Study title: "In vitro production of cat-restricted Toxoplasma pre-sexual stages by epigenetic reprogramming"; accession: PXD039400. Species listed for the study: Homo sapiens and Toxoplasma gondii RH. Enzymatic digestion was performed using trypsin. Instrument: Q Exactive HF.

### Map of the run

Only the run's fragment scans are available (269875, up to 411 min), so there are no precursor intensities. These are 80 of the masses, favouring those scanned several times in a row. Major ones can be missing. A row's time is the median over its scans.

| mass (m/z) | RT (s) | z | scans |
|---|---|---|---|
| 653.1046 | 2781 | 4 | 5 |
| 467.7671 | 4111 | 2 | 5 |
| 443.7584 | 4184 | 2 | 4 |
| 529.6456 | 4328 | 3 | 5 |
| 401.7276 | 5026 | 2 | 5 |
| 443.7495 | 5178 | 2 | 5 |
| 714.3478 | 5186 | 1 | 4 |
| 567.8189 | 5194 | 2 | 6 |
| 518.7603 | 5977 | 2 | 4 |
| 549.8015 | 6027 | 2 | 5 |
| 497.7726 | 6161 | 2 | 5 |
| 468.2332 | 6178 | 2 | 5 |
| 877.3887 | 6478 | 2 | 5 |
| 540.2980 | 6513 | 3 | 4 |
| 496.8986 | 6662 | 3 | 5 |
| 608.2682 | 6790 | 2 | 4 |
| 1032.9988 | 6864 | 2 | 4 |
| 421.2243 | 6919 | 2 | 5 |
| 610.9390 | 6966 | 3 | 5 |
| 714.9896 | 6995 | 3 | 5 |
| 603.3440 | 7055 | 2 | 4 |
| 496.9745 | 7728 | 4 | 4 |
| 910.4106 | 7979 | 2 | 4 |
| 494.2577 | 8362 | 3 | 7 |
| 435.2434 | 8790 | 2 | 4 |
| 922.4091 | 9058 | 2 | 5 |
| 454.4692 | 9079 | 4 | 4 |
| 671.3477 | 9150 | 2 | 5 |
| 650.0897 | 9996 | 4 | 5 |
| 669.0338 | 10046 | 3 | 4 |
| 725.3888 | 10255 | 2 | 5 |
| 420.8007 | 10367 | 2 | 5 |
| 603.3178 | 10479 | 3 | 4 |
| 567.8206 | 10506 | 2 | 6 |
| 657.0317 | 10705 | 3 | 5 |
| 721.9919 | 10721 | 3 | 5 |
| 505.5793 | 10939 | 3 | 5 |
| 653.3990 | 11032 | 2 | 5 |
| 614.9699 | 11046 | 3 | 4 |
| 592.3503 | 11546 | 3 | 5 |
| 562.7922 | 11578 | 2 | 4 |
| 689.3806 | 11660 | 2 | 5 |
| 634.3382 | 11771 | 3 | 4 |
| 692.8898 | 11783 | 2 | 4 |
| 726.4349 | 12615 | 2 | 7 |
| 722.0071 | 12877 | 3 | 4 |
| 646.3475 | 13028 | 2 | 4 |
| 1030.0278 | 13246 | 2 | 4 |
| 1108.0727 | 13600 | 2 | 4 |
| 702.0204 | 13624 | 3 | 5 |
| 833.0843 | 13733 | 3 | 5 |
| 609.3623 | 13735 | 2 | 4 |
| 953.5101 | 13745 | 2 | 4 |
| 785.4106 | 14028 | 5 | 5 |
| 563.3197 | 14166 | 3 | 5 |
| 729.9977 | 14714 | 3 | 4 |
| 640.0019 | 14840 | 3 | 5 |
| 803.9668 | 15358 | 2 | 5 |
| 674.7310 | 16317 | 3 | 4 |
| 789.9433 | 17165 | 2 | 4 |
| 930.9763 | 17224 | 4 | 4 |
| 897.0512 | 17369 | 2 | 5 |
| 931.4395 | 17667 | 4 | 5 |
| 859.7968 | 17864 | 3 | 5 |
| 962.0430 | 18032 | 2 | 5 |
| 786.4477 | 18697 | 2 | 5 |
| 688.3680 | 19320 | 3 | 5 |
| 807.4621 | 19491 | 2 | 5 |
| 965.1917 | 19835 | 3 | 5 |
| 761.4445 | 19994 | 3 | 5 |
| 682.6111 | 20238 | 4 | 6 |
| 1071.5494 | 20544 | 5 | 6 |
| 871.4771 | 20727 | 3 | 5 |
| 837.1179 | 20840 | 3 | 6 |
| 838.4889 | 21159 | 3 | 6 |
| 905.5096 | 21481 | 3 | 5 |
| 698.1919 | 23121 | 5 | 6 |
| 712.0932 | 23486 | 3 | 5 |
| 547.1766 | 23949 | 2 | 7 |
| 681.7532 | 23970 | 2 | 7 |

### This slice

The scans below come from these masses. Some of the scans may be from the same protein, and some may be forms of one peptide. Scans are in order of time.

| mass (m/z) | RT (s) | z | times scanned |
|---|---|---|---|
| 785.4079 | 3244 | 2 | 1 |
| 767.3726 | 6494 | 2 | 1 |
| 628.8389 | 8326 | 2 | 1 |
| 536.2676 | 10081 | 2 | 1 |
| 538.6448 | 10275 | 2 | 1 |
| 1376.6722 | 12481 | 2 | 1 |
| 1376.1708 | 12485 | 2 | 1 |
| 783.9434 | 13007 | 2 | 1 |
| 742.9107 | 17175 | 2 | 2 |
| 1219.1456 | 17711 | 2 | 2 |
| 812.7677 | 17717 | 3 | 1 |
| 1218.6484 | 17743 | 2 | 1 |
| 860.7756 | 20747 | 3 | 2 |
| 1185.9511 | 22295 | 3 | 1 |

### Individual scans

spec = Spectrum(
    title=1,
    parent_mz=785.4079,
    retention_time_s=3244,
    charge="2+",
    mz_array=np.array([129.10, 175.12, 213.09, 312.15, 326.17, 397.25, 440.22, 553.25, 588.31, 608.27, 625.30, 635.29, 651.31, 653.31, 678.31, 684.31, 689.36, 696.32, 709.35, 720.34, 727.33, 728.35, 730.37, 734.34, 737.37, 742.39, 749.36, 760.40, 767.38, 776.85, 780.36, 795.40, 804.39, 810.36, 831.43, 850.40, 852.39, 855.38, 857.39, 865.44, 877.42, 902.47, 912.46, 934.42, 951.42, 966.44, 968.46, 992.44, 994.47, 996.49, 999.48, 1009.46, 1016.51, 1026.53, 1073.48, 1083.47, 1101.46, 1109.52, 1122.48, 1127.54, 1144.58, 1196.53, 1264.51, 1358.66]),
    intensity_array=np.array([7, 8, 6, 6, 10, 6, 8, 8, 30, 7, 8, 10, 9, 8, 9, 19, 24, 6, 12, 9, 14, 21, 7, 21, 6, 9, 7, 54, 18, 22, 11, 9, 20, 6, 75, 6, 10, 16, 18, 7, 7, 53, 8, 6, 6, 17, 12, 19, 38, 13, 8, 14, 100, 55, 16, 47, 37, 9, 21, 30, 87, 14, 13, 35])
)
Ranked matches:
* LPDVQNAAATPASASR via the M+1 peak [secure]
Peak assignments:
- 1016.51: y11
- 1144.58: y12
- 831.43: y9
- 760.40: y8
- 902.47: y10
- 1358.66: y14
- 1127.54: y12-NH3
- 588.31: y6
- 689.36: y7
- 326.17: b3
- 742.39: y8-H2O
- 440.22: int PDVQ
- 625.30: int PDVQNA
- 175.12: y1
- 999.48: y11-NH3
- 312.15: int PDV
- 213.09: int PD

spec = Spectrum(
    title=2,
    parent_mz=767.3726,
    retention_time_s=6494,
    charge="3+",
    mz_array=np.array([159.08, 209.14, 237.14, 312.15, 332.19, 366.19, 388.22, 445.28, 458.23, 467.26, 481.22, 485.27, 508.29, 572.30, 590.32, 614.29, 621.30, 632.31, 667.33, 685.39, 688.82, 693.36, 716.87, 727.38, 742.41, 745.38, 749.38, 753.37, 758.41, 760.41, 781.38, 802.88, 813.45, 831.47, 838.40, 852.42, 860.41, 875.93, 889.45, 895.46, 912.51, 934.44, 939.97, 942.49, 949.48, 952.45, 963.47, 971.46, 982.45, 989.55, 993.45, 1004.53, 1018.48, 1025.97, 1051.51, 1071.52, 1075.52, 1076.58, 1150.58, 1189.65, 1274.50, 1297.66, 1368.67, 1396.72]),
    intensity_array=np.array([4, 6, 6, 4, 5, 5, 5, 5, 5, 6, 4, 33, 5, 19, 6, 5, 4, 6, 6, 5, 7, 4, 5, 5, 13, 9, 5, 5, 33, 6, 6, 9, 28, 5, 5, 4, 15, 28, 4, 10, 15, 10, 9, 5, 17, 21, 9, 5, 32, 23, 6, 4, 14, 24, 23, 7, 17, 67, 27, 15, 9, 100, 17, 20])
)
Ranked matches:
* DADDYDVTQHNLVAAVSPPGSK via the M+1 peak [probable]
Peak assignments:
- 485.27: y5
- 813.45: y9
- 572.30: y6
- 912.51: y10
- 742.41: y8
- 1274.50: b11
- 467.26: y5-H2O
- 388.22: y4
- 159.08: a2

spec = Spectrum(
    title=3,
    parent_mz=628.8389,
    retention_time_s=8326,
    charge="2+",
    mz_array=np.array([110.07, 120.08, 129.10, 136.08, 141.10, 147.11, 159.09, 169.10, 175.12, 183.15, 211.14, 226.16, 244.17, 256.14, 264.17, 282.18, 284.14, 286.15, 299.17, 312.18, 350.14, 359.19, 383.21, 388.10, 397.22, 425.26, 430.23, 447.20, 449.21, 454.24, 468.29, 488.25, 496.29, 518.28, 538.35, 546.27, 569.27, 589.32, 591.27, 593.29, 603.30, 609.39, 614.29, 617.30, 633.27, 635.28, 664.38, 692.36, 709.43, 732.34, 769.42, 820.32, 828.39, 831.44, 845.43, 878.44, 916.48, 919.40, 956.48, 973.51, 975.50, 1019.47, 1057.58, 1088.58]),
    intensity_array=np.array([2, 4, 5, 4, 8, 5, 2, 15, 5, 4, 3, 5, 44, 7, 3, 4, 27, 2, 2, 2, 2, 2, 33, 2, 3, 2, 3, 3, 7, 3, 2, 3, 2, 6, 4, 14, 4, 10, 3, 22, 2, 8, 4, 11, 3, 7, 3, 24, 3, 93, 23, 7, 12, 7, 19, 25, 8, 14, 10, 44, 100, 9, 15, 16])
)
Ranked matches:
* APLPWVYADPK [secure]
Peak assignments:
- 975.50: y8
- 732.34: int PWVYAD
- 244.17: y2
- 383.21: int PWV
- 878.44: y7
- 692.36: y6
- 593.29: y5
- 1088.58: y9
- 169.10: b2
- 546.27: int PWVY
- 141.10: a2
- 449.21: int VYAD
- 226.16: y2-H2O
- 129.10: y1-H2O
- 147.11: y1
- 136.08: imm(Y)
- 282.18: b3
- 397.22: int LPW
- 430.23: y4
- 664.38: b6
- 264.17: b3-H2O
- 488.25: y8++
- 359.19: y3
- 350.14: int YAD
- 496.29: int LPWV
- 159.09: imm(W)

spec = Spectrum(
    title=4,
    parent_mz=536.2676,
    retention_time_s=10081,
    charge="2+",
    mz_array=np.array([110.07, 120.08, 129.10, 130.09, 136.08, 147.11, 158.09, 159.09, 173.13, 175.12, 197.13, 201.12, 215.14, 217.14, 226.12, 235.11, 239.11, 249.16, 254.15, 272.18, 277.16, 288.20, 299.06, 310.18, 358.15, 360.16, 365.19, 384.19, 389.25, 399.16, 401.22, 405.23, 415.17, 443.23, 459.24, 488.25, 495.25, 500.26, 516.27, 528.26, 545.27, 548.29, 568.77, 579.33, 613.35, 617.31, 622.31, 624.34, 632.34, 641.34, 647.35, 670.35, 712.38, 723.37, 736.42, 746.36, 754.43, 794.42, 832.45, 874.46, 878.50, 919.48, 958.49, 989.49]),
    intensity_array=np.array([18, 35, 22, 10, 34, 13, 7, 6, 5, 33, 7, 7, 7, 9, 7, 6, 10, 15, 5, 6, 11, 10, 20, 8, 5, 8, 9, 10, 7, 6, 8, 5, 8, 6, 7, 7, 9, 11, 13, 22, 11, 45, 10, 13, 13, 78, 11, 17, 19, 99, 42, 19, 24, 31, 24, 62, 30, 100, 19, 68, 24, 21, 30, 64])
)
Ranked matches:
* [Acetyl]-AKSNGENGPR [outside chance]
Peak assignments:
- 175.12: y1
- 958.49: y9
- 500.26: b5
- 158.09: y1-NH3
- 443.23: b4
- 272.18: y2

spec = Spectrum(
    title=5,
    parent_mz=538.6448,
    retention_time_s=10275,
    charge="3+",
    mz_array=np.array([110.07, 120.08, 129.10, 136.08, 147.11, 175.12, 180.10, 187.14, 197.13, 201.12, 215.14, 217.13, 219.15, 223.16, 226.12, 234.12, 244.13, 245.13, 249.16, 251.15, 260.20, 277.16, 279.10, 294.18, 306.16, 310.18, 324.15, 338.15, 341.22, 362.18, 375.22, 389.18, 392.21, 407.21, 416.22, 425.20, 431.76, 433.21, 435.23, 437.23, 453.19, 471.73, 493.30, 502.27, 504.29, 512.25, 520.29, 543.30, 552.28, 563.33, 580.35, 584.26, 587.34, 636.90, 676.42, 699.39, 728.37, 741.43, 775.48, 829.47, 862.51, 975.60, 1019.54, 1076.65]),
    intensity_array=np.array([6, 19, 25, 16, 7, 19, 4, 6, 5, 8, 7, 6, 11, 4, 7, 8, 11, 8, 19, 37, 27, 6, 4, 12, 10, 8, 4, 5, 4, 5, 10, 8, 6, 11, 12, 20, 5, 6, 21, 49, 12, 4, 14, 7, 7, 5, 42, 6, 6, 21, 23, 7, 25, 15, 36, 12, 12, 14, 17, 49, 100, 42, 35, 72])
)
Ranked matches:
* LYIM[Oxidation]TLSVLKPYR via the M+1 peak [secure]
Peak assignments:
- 862.51: y7
- 1076.65: y9
- 975.60: y8
- 676.42: y5
- 435.23: y3
- 563.33: y4
- 175.12: y1
- 249.16: a2
- 775.48: y6
- 136.08: imm(Y)
- 277.16: b2
- 431.76: y7++

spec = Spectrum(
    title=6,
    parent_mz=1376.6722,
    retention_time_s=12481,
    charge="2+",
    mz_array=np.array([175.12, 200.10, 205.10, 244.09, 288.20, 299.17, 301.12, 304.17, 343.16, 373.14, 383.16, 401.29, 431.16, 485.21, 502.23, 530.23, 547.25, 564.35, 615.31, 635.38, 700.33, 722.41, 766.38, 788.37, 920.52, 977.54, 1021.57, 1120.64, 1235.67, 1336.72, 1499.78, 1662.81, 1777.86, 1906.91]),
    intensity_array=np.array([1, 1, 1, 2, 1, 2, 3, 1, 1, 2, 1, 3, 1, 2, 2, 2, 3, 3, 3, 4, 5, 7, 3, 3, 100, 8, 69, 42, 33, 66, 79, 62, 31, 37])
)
Ranked matches:
* GFVNEGIQEDYYTDVTPTSAYILR via the M+1 peak [secure]
Peak assignments:
- 920.52: y8
- 1499.78: y13
- 1021.57: y9
- 1336.72: y12
- 1120.64: y10
- 1906.91: y16
- 1235.67: y11
- 1777.86: y15
- 722.41: y6
- 700.33: b7-NH3
- 635.38: y5
- 564.35: y4
- 401.29: y3
- 301.12: int NEG
- 547.25: b5
- 244.09: int NE
- 299.17: int GIQ
- 373.14: int QED
- 205.10: b2
- 175.12: y1
- 288.20: y2
- 343.16: int VNE
- 304.17: b3

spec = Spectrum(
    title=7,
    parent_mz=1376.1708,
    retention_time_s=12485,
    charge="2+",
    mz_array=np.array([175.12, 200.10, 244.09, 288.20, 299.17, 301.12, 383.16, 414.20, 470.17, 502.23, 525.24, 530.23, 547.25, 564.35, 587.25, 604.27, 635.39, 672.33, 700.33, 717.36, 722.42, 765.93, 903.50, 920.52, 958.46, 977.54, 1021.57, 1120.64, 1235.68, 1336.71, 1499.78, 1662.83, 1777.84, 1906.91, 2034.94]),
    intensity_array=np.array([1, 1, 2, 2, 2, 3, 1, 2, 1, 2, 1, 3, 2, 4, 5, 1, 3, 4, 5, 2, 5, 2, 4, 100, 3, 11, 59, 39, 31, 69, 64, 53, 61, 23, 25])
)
Ranked matches:
* GFVNEGIQEDYYTDVTPTSAYILR [secure]
Peak assignments:
- 920.52: y8
- 1336.71: y12
- 1499.78: y13
- 1021.57: y9
- 1662.83: y14
- 1120.64: y10
- 1235.68: y11
- 1906.91: y16
- 722.42: y6
- 587.25: b6-NH3
- 700.33: b7-NH3
- 564.35: y4
- 903.50: y8-NH3
- 635.39: y5
- 530.23: b5-NH3
- 301.12: int NEG
- 717.36: b7
- 547.25: b5
- 244.09: int NE
- 299.17: int GIQ
- 414.20: int NEGI
- 288.20: y2
- 175.12: y1
- 604.27: b6

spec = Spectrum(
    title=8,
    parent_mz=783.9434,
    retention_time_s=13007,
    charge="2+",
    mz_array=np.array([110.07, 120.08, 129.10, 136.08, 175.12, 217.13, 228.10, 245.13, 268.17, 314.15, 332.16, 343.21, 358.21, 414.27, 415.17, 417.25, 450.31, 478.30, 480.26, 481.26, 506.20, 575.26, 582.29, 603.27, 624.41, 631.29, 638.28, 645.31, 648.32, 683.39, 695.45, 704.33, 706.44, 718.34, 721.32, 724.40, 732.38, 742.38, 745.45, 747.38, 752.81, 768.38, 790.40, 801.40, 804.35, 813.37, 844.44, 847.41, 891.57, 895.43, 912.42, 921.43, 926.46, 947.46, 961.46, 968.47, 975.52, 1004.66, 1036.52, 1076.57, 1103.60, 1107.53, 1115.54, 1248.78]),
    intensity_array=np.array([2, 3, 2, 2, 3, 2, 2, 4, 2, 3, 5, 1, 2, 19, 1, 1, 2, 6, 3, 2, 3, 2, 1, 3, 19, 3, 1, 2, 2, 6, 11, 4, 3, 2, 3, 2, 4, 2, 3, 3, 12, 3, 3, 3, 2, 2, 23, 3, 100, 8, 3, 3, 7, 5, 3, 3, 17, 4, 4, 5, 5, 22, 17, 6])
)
Ranked matches:
* AC[Carbamidomethyl]SPFIPVAPLPGLK [probable]
Peak assignments:
- 891.57: y9
- 624.41: y6
- 414.27: y4
- 695.45: y7
- 1248.78: y12
- 332.16: int SPF
- 120.08: imm(F)
- 314.15: int SPF-H2O
- 268.17: int PVA
- 358.21: int PFI
- 129.10: y1-H2O

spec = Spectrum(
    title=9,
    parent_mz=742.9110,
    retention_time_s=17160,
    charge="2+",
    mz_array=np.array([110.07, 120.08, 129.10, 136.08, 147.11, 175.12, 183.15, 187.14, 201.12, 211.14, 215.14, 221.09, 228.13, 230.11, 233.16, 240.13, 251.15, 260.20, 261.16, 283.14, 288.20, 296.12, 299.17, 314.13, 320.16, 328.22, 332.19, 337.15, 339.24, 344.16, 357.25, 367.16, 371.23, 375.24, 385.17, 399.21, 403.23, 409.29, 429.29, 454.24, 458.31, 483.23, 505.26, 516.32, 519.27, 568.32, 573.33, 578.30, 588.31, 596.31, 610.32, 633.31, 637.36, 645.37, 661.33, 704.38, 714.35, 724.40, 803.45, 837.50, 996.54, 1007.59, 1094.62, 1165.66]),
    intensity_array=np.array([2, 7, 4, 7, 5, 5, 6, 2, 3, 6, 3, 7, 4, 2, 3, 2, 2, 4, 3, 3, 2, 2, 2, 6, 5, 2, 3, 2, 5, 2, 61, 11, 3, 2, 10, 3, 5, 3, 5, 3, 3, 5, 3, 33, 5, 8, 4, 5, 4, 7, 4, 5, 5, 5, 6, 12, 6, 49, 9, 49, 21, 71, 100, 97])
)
Ranked matches:
* YGVASGLLSYVLSR [secure]
Peak assignments:
- 1094.62: y10
- 1165.66: y11
- 1007.59: y9
- 724.40: y6
- 837.50: y7
- 136.08: imm(Y)
- 221.09: b2
- 637.36: y5
- 320.16: b3
- 175.12: y1
- 228.13: int GVA
- 201.12: int LS
- 371.23: int SGLL
- 375.24: y3

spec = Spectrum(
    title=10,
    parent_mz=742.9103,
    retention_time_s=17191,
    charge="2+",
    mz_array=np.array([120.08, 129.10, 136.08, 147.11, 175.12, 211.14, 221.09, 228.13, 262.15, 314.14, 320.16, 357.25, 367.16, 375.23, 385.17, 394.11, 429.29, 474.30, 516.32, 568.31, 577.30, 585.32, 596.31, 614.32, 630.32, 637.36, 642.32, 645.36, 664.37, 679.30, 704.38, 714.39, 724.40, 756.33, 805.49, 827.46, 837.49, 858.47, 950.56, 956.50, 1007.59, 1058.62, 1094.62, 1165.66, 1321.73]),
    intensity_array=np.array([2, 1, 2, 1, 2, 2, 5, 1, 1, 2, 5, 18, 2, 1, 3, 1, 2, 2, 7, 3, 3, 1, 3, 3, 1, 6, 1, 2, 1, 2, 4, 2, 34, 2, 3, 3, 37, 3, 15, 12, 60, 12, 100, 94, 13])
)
The same precursor as scan 9. Shared peaks include that scan's y1, y3, y5, y6, y7, y9, y10 and y11.
Ranked matches:
* YGVASGLLSYVLSR [secure]
Peak assignments:
- 1094.62: y10
- 1165.66: y11
- 1007.59: y9
- 837.49: y7
- 724.40: y6
- 950.56: y8
- 637.36: y5
- 320.16: b3
- 221.09: b2
- 175.12: y1
- 136.08: imm(Y)
- 474.30: y4
- 228.13: int GVA
- 630.32: b7-H2O
- 375.23: y3
- 262.15: y2

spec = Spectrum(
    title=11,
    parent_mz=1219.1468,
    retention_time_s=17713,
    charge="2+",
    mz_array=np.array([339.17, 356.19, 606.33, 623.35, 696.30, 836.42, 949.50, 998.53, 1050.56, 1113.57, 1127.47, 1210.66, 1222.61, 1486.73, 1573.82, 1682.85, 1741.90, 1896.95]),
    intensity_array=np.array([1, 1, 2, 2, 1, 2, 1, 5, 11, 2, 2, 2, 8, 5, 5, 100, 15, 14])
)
Ranked matches:
* QLNLATLPVTYGDTLYEQLQR via the M+1 peak [probable]
Peak assignments:
- 1682.85: y14
- 1896.95: y16
- 1050.56: y8
- 1222.61: y10
- 1486.73: y12
- 836.42: y6
- 623.35: b6-H2O
- 339.17: b3-NH3
- 356.19: b3
- 949.50: y7

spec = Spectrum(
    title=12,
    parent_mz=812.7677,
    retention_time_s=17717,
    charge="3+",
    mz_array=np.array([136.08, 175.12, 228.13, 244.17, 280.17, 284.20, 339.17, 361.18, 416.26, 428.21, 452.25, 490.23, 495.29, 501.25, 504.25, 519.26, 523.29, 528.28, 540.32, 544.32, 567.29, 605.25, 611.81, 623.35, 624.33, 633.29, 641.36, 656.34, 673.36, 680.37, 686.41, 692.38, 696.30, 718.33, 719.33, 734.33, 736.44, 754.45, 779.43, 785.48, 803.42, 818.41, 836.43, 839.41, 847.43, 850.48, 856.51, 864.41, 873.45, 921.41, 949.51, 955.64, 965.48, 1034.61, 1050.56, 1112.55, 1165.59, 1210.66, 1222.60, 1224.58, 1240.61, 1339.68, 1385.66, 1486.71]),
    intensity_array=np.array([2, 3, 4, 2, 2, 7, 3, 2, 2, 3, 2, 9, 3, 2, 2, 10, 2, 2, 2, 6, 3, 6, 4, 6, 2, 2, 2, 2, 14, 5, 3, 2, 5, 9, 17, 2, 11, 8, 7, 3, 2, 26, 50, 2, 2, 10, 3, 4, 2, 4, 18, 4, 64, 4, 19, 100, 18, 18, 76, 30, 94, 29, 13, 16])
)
Ranked matches:
* QLNLATLPVTYGDTLYEQLQR [secure]
Peak assignments:
- 1222.60: y10
- 836.43: y6
- 818.41: y6-H2O
- 1050.56: y8
- 1165.59: y9
- 949.51: y7
- 1486.71: y12
- 673.36: y5
- 1385.66: y11
- 736.44: b7-H2O
- 754.45: b7
- 544.32: y4
- 623.35: b6-H2O
- 611.81: y10++
- 1034.61: b10-NH3
- 175.12: y1
- 339.17: b3-NH3
- 633.29: int PVTYGD
- 540.32: b5
- 656.34: y5-NH3
- 523.29: b5-NH3
- 624.33: b6-NH3
- 136.08: imm(Y)
- 641.36: b6
- 452.25: b4-NH3
- 416.26: y3
Likely co-fragmented peptide: LGLVQFFVLDEADR/2 at m/z 811.44, with b3 284.20, y3 361.18, y4 490.23, y5 605.25

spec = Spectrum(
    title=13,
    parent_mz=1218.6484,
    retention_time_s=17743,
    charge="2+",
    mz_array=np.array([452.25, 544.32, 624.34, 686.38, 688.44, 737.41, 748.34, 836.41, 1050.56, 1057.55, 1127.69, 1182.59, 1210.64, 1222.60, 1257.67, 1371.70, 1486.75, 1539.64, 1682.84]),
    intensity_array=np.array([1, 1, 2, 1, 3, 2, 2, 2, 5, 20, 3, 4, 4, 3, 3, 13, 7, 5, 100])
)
The same neutral mass as scan 12, in a different charge state and at about the same time. The peaks in common include scan 12's y4, y6, y8, y10 and y12.
Ranked matches:
* QLNLATLPVTYGDTLYEQLQR [probable]
Peak assignments:
- 1682.84: y14
- 1486.75: y12
- 1050.56: y8
- 1222.60: y10
- 624.34: b6-NH3
- 737.41: b7-NH3
- 836.41: y6
- 544.32: y4
- 452.25: b4-NH3

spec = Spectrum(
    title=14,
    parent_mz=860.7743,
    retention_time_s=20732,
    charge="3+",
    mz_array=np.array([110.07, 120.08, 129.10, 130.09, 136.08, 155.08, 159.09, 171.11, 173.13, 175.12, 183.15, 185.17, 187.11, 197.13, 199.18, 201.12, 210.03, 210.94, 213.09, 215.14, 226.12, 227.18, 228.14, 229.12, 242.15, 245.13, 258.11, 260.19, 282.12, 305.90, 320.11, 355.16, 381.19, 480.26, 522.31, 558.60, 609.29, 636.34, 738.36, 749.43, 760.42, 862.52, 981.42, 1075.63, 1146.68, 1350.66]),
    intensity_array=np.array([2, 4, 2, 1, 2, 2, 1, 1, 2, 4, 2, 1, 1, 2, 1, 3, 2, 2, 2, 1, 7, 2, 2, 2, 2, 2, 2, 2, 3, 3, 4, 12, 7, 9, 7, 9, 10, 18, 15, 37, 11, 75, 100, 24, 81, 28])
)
Ranked matches:
* SGHVVEEDQPQEVANVLLNFISR [secure]
Peak assignments:
- 981.42: b9
- 1146.68: y10
- 862.52: y7
- 749.43: y6
- 1075.63: y9
- 636.34: y5
- 355.16: int PQE
- 609.29: b6
- 480.26: b5
- 381.19: b4
- 226.12: int QP
- 522.31: y4
- 175.12: y1
- 120.08: imm(F)
- 201.12: int IS
- 282.12: b3
- 258.11: int QE
- 229.12: int VE
- 110.07: imm(H)
- 227.18: int LL
- 173.13: int IS-CO
- 199.18: int LL-CO
- 171.11: int VA

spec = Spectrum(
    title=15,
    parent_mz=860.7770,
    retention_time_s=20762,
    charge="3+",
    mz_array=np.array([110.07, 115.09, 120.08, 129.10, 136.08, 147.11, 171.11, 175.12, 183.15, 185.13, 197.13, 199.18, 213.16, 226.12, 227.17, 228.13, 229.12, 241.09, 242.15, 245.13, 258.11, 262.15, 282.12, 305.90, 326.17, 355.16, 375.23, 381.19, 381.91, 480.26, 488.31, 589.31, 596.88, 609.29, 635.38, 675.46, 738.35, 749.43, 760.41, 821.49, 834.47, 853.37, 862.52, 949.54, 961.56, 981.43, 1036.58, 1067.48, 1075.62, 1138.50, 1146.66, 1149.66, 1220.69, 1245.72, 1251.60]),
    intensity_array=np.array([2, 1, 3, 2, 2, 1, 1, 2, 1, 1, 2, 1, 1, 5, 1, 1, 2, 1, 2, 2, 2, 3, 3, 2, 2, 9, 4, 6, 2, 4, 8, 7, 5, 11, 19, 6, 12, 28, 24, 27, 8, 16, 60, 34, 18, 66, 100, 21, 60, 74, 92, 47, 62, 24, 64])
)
The same precursor as scan 14. The peaks in common include that scan's b5, b6, b9, y1, y6, y7, y9 and y10.
Ranked matches:
* SGHVVEEDQPQEVANVLLNFISR [secure]
Peak assignments:
- 1146.66: y10
- 981.43: b9
- 1075.62: y9
- 862.52: y7
- 749.43: y6
- 1245.72: y11
- 853.37: b8
- 738.35: b7
- 609.29: b6
- 355.16: int PQE
- 381.19: b4
- 226.12: int QP
- 375.23: y3
- 480.26: b5
- 262.15: y2
- 282.12: b3
- 120.08: imm(F)
- 175.12: y1
- 258.11: int QE
- 245.13: y2-NH3
- 229.12: int VE
- 110.07: imm(H)
- 171.11: int VA
- 228.13: int LN
- 227.17: int LL
- 199.18: int LL-CO
- 213.16: int VL

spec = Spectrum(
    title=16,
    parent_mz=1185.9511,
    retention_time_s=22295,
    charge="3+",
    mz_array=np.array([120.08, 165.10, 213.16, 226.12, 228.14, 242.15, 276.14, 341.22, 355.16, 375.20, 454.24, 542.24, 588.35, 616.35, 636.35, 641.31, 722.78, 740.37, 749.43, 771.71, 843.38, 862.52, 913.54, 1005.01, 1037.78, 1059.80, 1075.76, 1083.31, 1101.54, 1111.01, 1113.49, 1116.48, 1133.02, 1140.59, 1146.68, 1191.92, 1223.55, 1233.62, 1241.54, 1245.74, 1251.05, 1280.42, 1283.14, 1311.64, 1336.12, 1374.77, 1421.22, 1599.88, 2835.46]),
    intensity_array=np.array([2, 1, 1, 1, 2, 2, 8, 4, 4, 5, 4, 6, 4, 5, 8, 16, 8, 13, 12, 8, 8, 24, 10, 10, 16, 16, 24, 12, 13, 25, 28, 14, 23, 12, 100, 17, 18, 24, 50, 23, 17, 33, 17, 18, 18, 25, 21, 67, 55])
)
Ranked matches:
* FQVQLVPYSGHVVEEDQPQEVANVLLNFISR via the M+1 peak [favoured]
* FQVQLVPYSGHVVEEDQ[Deamidated]PQEVANVLLNFISR [outside chance]
Peak assignments (first sequence):
- 1146.68: y10
- 1599.88: y14
- 1374.77: y12
- 862.52: y7
- 1245.74: y11
- 641.31: int PYSGHV
- 749.43: y6
- 276.14: b2
- 636.35: y5
- 542.24: int PYSGH
- 616.35: b5
- 375.20: b3
- 341.22: int VQL
- 355.16: int PQE
- 120.08: imm(F)

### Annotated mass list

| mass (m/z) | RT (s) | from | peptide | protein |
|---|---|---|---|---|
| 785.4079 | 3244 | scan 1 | LPDVQNAAATPASASR via the M+1 peak | Acetyltransferase domain-containing protein (B9PKR9) |
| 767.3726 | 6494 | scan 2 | DADDYDVTQHNLVAAVSPPGSK via the M+1 peak | Acetyltransferase domain-containing protein (B9PKR9) |
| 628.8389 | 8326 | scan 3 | APLPWVYADPK | Acetyltransferase domain-containing protein (B9PKR9) |
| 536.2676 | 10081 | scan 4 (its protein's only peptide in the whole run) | [Acetyl]-AKSNGENGPR (only a guess) | TBC1D10A, if the peptide is right (rests on one peptide) |
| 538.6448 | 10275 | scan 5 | LYIM[Oxidation]TLSVLKPYR via the M+1 peak | Acetyltransferase domain-containing protein (B9PKR9) |
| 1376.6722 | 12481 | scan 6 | GFVNEGIQEDYYTDVTPTSAYILR via the M+1 peak | Acetyltransferase domain-containing protein (B9PKR9) |
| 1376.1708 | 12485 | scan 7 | GFVNEGIQEDYYTDVTPTSAYILR | Acetyltransferase domain-containing protein (B9PKR9) |
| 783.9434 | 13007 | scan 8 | AC[Carbamidomethyl]SPFIPVAPLPGLK | Protein phosphatase methylesterase 1 (B9PLT5) |
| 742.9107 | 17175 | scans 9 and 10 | YGVASGLLSYVLSR | Acetyltransferase domain-containing protein (B9PKR9) |
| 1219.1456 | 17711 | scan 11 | QLNLATLPVTYGDTLYEQLQR via the M+1 peak | Acetyltransferase domain-containing protein (B9PKR9) |
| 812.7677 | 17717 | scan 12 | QLNLATLPVTYGDTLYEQLQR | Acetyltransferase domain-containing protein (B9PKR9) |
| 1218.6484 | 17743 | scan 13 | QLNLATLPVTYGDTLYEQLQR | Acetyltransferase domain-containing protein (B9PKR9) |
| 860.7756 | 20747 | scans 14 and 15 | SGHVVEEDQPQEVANVLLNFISR | Protein phosphatase methylesterase 1 (B9PLT5) |
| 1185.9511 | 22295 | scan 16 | FQVQLVPYSGHVVEEDQPQEVANVLLNFISR via the M+1 peak (uncertain) | Protein phosphatase methylesterase 1 (B9PLT5) |

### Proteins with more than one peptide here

- Scans 1, 2, 3, 5, 6, 7, 9, 10, 11, 12 and 13: 7 peptides of Acetyltransferase domain-containing protein (BN1205_074260, B9PKR9, Toxoplasma gondii). These scans cover residues 4-19, 58-78, 117-129, 131-144, 176-210 and 215-236 of its 236 residues.
- Scans 8, 14, 15 and 16: 3 peptides of Protein phosphatase methylesterase 1 (BN1205_072710, B9PLT5, Toxoplasma gondii). These scans cover residues 214-228 and 400-430 of its 452 residues.